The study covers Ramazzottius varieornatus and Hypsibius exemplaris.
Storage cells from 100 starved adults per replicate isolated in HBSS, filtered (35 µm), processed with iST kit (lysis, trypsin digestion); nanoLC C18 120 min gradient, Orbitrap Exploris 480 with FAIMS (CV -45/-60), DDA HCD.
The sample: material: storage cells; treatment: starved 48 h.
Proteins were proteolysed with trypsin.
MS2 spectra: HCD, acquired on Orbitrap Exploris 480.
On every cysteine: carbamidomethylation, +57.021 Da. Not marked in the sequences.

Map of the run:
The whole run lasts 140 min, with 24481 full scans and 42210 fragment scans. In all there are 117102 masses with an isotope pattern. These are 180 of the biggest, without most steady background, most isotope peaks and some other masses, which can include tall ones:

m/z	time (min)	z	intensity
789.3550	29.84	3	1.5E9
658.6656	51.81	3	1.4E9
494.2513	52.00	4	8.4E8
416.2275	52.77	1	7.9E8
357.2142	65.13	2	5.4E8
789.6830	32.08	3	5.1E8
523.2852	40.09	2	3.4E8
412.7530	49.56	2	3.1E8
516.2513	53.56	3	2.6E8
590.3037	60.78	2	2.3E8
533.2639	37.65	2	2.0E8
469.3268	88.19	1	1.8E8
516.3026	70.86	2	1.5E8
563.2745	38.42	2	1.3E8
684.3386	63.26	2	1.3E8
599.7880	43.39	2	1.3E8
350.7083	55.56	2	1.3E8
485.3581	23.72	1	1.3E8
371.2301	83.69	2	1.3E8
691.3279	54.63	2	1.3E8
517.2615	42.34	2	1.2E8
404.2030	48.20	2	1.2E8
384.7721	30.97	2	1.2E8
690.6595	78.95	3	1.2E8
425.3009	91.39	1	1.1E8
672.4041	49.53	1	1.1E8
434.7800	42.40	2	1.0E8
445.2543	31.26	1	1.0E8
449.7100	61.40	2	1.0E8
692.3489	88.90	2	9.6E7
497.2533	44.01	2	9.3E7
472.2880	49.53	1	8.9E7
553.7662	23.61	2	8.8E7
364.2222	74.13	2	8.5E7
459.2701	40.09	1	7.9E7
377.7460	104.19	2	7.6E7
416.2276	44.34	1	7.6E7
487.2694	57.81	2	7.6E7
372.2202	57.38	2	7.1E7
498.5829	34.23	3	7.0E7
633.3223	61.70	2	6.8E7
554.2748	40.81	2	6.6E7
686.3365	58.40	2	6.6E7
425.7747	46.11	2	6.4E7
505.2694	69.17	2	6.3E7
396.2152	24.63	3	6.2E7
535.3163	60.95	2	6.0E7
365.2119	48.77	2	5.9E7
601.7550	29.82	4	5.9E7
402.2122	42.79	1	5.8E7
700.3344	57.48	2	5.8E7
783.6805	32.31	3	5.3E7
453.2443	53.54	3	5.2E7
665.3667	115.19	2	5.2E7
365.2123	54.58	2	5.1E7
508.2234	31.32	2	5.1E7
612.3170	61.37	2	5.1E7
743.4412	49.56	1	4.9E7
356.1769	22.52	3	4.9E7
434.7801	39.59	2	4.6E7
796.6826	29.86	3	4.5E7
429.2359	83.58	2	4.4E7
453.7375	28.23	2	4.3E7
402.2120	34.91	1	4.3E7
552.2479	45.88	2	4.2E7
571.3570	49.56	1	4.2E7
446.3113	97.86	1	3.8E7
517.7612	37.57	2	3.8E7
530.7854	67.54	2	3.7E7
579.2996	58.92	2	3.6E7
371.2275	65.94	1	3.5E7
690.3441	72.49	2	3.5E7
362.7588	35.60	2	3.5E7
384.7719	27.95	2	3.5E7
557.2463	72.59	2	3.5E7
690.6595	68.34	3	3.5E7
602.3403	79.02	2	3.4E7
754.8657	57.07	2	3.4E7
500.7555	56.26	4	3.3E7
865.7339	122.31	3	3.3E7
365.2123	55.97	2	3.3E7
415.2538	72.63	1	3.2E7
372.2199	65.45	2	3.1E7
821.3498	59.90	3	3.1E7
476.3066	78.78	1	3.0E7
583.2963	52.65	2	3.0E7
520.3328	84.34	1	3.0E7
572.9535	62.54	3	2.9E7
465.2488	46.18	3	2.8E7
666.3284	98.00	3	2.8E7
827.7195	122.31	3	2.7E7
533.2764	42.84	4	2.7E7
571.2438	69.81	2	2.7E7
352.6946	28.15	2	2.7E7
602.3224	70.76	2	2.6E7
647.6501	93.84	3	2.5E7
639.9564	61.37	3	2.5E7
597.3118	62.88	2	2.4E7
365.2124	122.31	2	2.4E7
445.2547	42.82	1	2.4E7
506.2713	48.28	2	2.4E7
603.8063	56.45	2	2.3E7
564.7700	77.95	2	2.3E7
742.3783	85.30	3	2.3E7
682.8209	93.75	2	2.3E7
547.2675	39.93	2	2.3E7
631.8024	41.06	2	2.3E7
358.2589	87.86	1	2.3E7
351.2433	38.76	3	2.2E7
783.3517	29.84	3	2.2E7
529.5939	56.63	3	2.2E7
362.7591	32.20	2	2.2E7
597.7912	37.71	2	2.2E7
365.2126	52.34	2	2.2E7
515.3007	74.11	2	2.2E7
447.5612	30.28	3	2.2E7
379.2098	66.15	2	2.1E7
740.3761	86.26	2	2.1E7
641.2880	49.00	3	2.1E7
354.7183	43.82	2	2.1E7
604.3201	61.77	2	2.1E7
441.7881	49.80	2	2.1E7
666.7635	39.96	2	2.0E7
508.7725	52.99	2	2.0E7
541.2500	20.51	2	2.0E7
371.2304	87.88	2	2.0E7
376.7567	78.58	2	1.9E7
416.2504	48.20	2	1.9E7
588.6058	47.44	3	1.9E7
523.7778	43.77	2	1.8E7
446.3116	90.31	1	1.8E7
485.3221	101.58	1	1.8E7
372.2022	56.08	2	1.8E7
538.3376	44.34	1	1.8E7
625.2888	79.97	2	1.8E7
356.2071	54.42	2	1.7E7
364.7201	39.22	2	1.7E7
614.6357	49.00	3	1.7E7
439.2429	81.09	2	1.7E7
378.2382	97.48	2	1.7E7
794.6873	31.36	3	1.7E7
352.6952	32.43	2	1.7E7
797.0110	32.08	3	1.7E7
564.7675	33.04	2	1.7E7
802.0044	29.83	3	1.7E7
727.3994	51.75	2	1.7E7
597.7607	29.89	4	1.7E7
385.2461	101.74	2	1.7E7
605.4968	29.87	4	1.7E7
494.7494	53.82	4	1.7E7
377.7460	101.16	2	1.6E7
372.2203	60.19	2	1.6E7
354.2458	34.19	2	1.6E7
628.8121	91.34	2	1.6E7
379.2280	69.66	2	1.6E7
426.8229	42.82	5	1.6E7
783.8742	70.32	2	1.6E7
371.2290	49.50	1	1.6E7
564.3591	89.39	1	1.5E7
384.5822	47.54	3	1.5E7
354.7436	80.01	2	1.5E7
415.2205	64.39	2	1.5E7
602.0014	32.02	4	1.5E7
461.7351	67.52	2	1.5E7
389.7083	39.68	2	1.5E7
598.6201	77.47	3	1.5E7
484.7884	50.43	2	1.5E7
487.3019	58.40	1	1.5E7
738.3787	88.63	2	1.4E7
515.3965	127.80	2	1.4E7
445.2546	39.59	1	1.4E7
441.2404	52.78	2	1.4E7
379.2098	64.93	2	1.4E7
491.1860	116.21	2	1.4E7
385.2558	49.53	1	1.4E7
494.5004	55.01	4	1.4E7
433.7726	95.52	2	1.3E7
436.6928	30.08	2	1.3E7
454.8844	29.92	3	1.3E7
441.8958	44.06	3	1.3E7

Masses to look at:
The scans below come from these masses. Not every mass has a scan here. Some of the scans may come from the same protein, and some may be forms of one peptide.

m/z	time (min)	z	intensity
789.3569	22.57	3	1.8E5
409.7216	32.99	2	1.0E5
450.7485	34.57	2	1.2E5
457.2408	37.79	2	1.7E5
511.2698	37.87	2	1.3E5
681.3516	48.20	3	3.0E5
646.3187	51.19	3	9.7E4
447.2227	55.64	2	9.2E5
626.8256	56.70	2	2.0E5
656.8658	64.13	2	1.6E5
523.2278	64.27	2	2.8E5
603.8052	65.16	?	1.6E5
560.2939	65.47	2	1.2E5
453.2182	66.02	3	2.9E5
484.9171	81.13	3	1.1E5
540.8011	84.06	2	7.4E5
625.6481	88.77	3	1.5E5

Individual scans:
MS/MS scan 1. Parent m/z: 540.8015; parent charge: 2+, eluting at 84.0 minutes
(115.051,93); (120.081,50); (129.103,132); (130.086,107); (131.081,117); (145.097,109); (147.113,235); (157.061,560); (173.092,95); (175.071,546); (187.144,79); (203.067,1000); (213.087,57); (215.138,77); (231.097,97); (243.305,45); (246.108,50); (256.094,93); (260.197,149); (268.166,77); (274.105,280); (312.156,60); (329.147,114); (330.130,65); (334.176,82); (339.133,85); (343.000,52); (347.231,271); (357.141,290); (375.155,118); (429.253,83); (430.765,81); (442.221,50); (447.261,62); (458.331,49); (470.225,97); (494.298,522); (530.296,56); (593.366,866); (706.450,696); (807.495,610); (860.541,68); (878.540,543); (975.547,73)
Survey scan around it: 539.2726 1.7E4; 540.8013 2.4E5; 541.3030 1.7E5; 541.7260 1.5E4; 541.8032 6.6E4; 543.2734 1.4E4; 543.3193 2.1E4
Annotated peaks:
120.081 → immonium F
129.103 → y_1-H2O+
130.086 → y_1-NH3+
145.097 → internal-AT-CO
147.113 → y_1+
173.092 → internal-AT
175.071 → a_2+
187.144 → internal-TI-CO
203.067 → b_2+
215.138 → internal-TI
246.108 → a_3+
256.094 → b_3-H2O+
260.197 → y_2+
274.105 → b_3+
334.176 → internal-VFS
347.231 → y_3+
357.141 → b_4-H2O+
375.155 → b_4+
430.765 → y_8-H2O++
447.261 → internal-IVFS
470.225 → b_5-H2O+
494.298 → y_4+
593.366 → y_5+
706.450 → y_6+
807.495 → y_7+
878.540 → y_8+
975.547 → y_9-H2O+
Sequence: SDATIVFSLK (high)

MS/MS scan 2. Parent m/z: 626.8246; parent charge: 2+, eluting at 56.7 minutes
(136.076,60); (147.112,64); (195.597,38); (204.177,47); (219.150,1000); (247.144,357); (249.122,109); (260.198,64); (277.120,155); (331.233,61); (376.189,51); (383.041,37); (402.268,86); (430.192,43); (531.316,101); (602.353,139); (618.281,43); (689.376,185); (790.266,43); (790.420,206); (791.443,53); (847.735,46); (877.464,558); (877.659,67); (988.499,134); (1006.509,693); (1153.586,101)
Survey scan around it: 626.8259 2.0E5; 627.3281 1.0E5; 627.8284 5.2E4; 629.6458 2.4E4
Annotated peaks:
147.112 → y_1+
219.150 → a_2+
247.144 → b_2+
249.122 → internal-FE-CO
260.198 → y_2+
277.120 → internal-FE
331.233 → y_3+
376.189 → b_3+
402.268 → y_4+
531.316 → y_5+
602.353 → y_6+
689.376 → y_7+
790.420 → y_8+
877.464 → y_9+
988.499 → y_10-H2O+
1006.509 → y_10+
1153.586 → y_11+
Sequence: VFESTSAEAALK (high)

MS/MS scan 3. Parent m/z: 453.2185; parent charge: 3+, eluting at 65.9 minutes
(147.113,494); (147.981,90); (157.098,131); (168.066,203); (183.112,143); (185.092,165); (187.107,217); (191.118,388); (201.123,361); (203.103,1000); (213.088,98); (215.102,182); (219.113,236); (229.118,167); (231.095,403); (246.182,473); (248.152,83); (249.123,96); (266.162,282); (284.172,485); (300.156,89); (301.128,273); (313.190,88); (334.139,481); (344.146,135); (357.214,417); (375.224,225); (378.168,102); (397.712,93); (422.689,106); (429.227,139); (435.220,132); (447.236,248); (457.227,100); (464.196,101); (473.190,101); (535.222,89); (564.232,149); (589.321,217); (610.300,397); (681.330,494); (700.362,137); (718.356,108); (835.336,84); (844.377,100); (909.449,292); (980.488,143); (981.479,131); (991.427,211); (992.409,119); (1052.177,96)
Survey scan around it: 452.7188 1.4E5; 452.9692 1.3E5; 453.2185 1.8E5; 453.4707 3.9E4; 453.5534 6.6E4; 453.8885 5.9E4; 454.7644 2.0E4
Annotated peaks:
147.113 → y_1+
203.103 → a_2+
213.088 → b_2-H2O+
231.095 → b_2+
266.162 → y_2-H2O+
284.172 → y_2+
300.156 → internal-ADI
334.139 → internal-FAD
378.168 → b_3+
397.712 → y_6++
429.227 → y_3-H2O+
447.236 → y_3+
464.196 → internal-YYH
564.232 → b_5+
610.300 → y_4+
681.330 → y_5+
909.449 → y_7+
980.488 → y_8+
Sequence: TEFADIAYYHK (high)

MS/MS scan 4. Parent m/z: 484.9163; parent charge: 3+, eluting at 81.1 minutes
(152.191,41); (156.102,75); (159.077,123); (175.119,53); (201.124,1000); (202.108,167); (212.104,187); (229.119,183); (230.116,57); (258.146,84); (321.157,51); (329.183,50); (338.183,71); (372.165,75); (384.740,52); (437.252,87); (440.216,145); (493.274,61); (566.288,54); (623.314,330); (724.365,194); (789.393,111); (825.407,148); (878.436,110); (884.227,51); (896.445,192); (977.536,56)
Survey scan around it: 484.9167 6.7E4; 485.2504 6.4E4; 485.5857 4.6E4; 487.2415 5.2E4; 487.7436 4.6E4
Annotated peaks:
159.077 → internal-AS
175.119 → y_1+
201.124 → a_2+
229.119 → b_2+
258.146 → internal-SAV
321.157 → y_2-NH3+
329.183 → internal-ASAV
338.183 → y_2+
437.252 → y_3+
440.216 → b_5-H2O+
566.288 → y_4+
623.314 → y_5+
724.365 → y_6+
825.407 → y_7+
878.436 → y_8-H2O+
896.445 → y_8+
Sequence: DIASAVATTGEVYR (high)

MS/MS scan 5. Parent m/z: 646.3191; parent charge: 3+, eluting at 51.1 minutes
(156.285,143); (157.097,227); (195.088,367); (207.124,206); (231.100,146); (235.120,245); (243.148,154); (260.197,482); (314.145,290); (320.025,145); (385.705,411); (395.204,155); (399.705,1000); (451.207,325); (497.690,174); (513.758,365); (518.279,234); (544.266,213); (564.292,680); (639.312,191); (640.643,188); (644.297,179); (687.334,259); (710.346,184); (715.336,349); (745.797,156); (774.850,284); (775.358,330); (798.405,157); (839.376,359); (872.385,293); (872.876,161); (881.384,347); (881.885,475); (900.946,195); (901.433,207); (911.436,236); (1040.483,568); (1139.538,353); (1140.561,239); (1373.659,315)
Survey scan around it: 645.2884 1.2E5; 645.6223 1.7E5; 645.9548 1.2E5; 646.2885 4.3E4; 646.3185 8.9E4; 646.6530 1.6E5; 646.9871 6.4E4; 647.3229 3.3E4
Annotated peaks:
195.088 → b_2+
207.124 → internal-PH-CO
231.100 → internal-TE
235.120 → internal-PH
260.197 → y_2+
314.145 → internal-GQQ
399.705 → b_7++
451.207 → b_4+
513.758 → b_9++
518.279 → y_4+
564.292 → b_5+
640.643 → prec-NH3+++
687.334 → y_11++
710.346 → b_12++
774.850 → b_13++
775.358 → b_13++ 13C
798.405 → b_7+
839.376 → b_14++
911.436 → y_7+
1040.483 → y_8+
1139.538 → y_9+
1373.659 → y_11+
Sequence: HGQQIPHVEYTEEEIK (high)

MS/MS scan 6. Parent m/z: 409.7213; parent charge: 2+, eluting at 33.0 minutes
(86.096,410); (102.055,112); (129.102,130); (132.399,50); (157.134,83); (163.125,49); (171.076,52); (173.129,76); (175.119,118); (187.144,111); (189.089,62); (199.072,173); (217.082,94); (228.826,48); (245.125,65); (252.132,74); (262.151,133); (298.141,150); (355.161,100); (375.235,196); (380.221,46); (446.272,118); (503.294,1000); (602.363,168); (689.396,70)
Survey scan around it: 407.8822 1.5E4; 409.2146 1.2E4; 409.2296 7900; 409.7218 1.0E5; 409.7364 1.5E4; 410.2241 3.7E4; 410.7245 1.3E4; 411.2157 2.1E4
Annotated peaks:
86.096 → immonium L/I
102.055 → a_1+
175.119 → y_1+
189.089 → a_2+
199.072 → b_2-H2O+
217.082 → b_2+
245.125 → y_2-NH3+
262.151 → y_2+
298.141 → b_3-H2O+
355.161 → b_4-H2O+
375.235 → y_3+
446.272 → y_4+
503.294 → y_5+
602.363 → y_6+
689.396 → y_7+
Sequence: ESVGALSR (high)

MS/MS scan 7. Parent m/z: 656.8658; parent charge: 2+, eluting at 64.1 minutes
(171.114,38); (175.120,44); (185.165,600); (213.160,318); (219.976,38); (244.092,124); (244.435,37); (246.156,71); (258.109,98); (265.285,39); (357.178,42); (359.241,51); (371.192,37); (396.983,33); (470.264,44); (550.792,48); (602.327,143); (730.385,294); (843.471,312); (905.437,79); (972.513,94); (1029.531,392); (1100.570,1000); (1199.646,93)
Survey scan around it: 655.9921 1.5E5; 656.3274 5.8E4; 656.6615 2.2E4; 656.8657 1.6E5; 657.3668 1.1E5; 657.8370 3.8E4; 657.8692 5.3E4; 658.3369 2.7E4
Annotated peaks:
171.114 → internal-VA
175.120 → y_1+
185.165 → a_2+
213.160 → b_2+
244.092 → internal-NE
246.156 → y_2+
258.109 → internal-AGE
357.178 → internal-NEI
359.241 → y_3+
371.192 → internal-EIQ
470.264 → b_5+
550.792 → y_10++
602.327 → y_5+
730.385 → y_6+
843.471 → y_7+
972.513 → y_8+
1029.531 → y_9+
1100.570 → y_10+
1199.646 → y_11+
Sequence: IVAGEIQNEIAR (high)

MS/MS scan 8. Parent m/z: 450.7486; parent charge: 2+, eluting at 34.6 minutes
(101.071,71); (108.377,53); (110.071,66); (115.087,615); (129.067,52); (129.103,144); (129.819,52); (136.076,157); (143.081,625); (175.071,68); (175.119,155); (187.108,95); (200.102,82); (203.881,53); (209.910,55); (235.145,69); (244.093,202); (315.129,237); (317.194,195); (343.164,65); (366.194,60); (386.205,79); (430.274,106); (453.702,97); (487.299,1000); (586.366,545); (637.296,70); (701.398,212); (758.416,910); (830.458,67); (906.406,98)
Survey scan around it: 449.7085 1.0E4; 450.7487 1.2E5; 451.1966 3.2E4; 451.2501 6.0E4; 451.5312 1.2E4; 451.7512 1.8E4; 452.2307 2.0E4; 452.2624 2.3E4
Annotated peaks:
101.071 → internal-AG-CO
115.087 → a_2+
129.067 → internal-AG
143.081 → b_2+
175.119 → y_1+
200.102 → b_3+
244.093 → internal-AGD
315.129 → b_4+
317.194 → y_3+
343.164 → internal-AGDV
430.274 → y_4+
487.299 → y_5+
586.366 → y_6+
701.398 → y_7+
758.416 → y_8+
Sequence: AAGDVGIAAR (high)

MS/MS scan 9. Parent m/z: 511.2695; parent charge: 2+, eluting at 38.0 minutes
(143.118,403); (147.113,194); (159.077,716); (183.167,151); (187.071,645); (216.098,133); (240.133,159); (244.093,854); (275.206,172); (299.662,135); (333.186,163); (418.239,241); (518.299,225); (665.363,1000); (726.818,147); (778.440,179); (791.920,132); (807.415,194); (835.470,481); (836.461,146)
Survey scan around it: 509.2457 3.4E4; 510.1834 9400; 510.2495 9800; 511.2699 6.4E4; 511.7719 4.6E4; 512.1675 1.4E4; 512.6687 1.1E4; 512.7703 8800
Annotated peaks:
147.113 → y_1+
159.077 → a_2+
187.071 → b_2+
216.098 → a_3+
244.093 → b_3+
275.206 → y_2+
333.186 → y_5++
418.239 → y_7++
518.299 → y_4+
665.363 → y_5+
778.440 → y_6+
835.470 → y_7+
Sequence: DAGIFDQKK (high)

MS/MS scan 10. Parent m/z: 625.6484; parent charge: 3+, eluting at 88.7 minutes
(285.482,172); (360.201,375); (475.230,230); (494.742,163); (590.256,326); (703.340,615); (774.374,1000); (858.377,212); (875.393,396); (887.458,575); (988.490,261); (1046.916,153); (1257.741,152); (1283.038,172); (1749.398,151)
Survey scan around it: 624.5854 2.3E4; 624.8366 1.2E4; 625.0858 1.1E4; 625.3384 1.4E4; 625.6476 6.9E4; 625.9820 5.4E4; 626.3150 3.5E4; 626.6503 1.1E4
Annotated peaks:
360.201 → y_3+
475.230 → y_4+
590.256 → y_5+
703.340 → y_6+
774.374 → y_7+
858.377 → b_9-NH3+
875.393 → b_9+
887.458 → y_8+
988.490 → b_10+
Sequence: QLAM(+15.99)GSDGVILALDDQGR (fairly high)

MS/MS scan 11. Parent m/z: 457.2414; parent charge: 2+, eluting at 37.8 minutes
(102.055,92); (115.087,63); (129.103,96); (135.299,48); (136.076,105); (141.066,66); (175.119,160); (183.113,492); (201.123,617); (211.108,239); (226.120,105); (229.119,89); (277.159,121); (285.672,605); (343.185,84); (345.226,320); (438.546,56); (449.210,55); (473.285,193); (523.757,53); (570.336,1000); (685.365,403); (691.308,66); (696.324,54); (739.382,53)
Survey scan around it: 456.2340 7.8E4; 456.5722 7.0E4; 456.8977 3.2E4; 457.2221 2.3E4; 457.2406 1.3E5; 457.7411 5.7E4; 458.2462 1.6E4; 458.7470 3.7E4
Annotated peaks:
102.055 → a_1+
175.119 → y_1+
201.123 → a_2+
211.108 → b_2-H2O+
226.120 → internal-PQ
229.119 → b_2+
277.159 → y_5-NH3++
285.672 → y_5++
343.185 → y_6++
345.226 → y_3+
473.285 → y_4+
570.336 → y_5+
685.365 → y_6+
Sequence: EVDPQGIR (low) or EVDPQGLR (low)
Mass alone cannot separate the I and L versions.

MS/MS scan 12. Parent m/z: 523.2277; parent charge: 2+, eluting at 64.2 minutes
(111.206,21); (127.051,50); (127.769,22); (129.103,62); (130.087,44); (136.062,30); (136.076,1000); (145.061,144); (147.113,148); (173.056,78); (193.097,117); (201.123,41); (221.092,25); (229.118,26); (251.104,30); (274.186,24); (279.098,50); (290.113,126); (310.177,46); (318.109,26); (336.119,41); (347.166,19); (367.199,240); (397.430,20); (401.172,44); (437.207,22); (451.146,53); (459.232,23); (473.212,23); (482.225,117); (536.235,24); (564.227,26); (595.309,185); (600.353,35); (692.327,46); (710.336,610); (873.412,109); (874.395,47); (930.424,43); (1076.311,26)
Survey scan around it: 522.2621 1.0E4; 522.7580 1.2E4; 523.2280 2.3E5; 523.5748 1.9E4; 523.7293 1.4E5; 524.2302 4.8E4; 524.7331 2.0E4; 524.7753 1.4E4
Annotated peaks:
129.103 → y_1-H2O+
130.087 → y_1-NH3+
136.076 → immonium Y
145.061 → a_2+
147.113 → y_1+
173.056 → b_2+
193.097 → internal-GY-CO
201.123 → internal-DL-CO
221.092 → internal-GY
229.118 → internal-DL
251.104 → internal-YD-CO
279.098 → internal-YD
310.177 → y_2+
318.109 → b_3-H2O+
336.119 → b_3+
367.199 → y_3+
437.207 → y_7++
451.146 → b_4+
482.225 → y_4+
536.235 → a_5+
564.227 → b_5+
595.309 → y_5+
692.327 → y_6-H2O+
710.336 → y_6+
873.412 → y_7+
930.424 → y_8+
Sequence: DGYDLDGYK (high)

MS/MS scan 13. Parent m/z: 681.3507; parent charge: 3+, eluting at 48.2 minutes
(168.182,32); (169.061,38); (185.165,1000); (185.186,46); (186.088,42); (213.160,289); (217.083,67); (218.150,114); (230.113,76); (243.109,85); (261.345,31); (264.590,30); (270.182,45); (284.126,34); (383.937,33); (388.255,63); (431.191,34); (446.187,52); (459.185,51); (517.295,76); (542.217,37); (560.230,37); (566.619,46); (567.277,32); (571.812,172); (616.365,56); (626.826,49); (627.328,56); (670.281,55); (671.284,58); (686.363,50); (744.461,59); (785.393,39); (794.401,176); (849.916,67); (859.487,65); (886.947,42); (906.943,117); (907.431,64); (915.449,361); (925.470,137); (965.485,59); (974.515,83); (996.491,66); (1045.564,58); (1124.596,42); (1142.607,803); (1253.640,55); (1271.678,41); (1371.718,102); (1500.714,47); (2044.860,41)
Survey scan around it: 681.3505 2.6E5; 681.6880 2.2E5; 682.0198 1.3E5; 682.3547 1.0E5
Annotated peaks:
185.165 → a_2+
186.088 → internal-GQ
213.160 → b_2+
217.083 → internal-SE
218.150 → y_2+
230.113 → internal-TQ
243.109 → internal-GGQ
270.182 → b_3+
284.126 → internal-PAD
388.255 → y_4+
446.187 → internal-QSET
517.295 → y_5+
571.812 → y_11++
616.365 → y_6+
626.826 → y_12-H2O++
627.328 → y_12-NH3++
686.363 → y_13++
744.461 → y_7+
785.393 → y_15-H2O++
794.401 → y_15++
849.916 → y_16-NH3++
859.487 → y_8+
886.947 → y_17++
906.943 → y_18-NH3++
915.449 → y_18++
974.515 → y_9+
1045.564 → y_10+
1124.596 → y_11-H2O+
1142.607 → y_11+
1253.640 → y_12-NH3+
1371.718 → y_13+
Sequence: LVGGQSETQPADDKVEGIAK (high)

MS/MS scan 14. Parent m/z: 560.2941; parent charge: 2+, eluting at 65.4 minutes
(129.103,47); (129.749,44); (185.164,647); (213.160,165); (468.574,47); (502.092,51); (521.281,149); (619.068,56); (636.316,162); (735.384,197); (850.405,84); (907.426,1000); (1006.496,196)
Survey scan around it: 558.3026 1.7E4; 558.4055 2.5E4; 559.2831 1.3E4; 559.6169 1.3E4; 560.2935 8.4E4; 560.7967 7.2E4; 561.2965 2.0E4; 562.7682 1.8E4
Annotated peaks:
185.164 → a_2+
213.160 → b_2+
521.281 → y_5+
636.316 → y_6+
735.384 → y_7+
850.405 → y_8+
907.426 → y_9+
1006.496 → y_10+
Sequence: IVGDVDFAGAR (high)

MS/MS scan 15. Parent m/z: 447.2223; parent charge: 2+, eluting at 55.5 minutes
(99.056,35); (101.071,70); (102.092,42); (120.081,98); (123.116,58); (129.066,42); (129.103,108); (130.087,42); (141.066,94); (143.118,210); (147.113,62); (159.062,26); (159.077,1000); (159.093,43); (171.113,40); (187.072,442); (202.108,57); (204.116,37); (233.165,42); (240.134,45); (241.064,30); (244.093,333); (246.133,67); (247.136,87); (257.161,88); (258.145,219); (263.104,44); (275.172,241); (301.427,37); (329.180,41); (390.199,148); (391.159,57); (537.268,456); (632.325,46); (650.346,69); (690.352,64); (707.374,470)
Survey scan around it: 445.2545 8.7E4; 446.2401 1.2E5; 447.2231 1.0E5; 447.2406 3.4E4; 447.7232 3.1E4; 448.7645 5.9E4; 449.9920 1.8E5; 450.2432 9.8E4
Against scan 9, the neutral mass is about 128.09 Da lighter. Shared peaks include scan 9's b_2+, b_3+ and y_1+. Shifted by that mass: that scan's y_4+ to 390.199 (y_3+ here), y_5+ to 537.268 (y_4+ here), y_6+ to 650.346 (y_5+ here), y_7+ to 707.374 (y_6+ here).
Annotated peaks:
101.071 → immonium Q
120.081 → immonium F
129.066 → internal-AG
129.103 → y_1-H2O+
130.087 → y_1-NH3+
143.118 → internal-GI-CO
147.113 → y_1+
159.077 → a_2+
171.113 → internal-GI
187.072 → b_2+
244.093 → b_3+
257.161 → y_2-H2O+
258.145 → y_2-NH3+
263.104 → internal-FD
275.172 → y_2+
390.199 → y_3+
391.159 → internal-FDQ
537.268 → y_4+
650.346 → y_5+
690.352 → y_6-NH3+
707.374 → y_6+
Sequence: DAGIFDQK (high)

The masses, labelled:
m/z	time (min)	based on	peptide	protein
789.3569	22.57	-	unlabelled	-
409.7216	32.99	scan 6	ESVGALSR	phenylalanine 4-monooxygenase (A0A9X6NED0)
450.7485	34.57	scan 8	AAGDVGIAAR	C-1-tetrahydrofolate synthase, cytoplasmic (A0A1W0X0L0)
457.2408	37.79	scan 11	EVDPQGIR (I or L uncertain)	dynamin GTPase (A0A9X6NJ59)
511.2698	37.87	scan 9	DAGIFDQKK	Large ribosomal subunit protein eL6 (A0A1D1VVH7)
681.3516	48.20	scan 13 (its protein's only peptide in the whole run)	LVGGQSETQPADDKVEGIAK	Cystatin domain-containing protein (A0A1W0W8J7) (rests on one peptide)
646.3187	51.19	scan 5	HGQQIPHVEYTEEEIK	phenylalanine 4-monooxygenase (A0A9X6NED0)
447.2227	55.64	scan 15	DAGIFDQK	Large ribosomal subunit protein eL6 (A0A1D1VVH7)
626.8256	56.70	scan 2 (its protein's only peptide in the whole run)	VFESTSAEAALK	1-acyl-sn-glycerol-3-phosphate acyltransferase (A0A1W0WBN8) (rests on one peptide)
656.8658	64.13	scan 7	IVAGEIQNEIAR	C-1-tetrahydrofolate synthase, cytoplasmic (A0A1W0X0L0)
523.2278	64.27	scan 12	DGYDLDGYK	Serine/arginine-rich splicing factor 1 (A0A1W0X7L3)
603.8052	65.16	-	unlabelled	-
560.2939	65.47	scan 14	IVGDVDFAGAR	C-1-tetrahydrofolate synthase, cytoplasmic (A0A1W0X0L0)
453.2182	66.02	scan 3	TEFADIAYYHK	phenylalanine 4-monooxygenase (A0A9X6NED0)
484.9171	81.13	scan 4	DIASAVATTGEVYR	Bulb-type lectin domain-containing protein (A0A1W0WQB6)
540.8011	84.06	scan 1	SDATIVFSLK	phenylalanine 4-monooxygenase (A0A9X6NED0)
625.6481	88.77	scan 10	QLAM(+15.99)GSDGVILALDDQGR	Bulb-type lectin domain-containing protein (A0A1W0WQB6)

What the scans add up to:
- Scans 1, 3, 5 and 6: 4 peptides of phenylalanine 4-monooxygenase (BV898_16785, A0A9X6NED0). These scans cover residues 76-93 and 209-235 of its 502 residues.
- Scans 4 and 10: 2 peptides of Bulb-type lectin domain-containing protein (BV898_08586, A0A1W0WQB6). These scans cover residues 134-147 and 164-181 of its 264 residues.
- Scans 7, 8 and 14: 3 peptides of C-1-tetrahydrofolate synthase, cytoplasmic (BV898_05062, A0A1W0X0L0). These scans cover residues 100-111, 147-156 and 340-350 of its 386 residues.
- Scans 9 and 15: 2 peptides of Large ribosomal subunit protein eL6 (RvY_14544-1, A0A1D1VVH7, Ramazzottius varieornatus). These scans cover residues 198-206 of its 260 residues.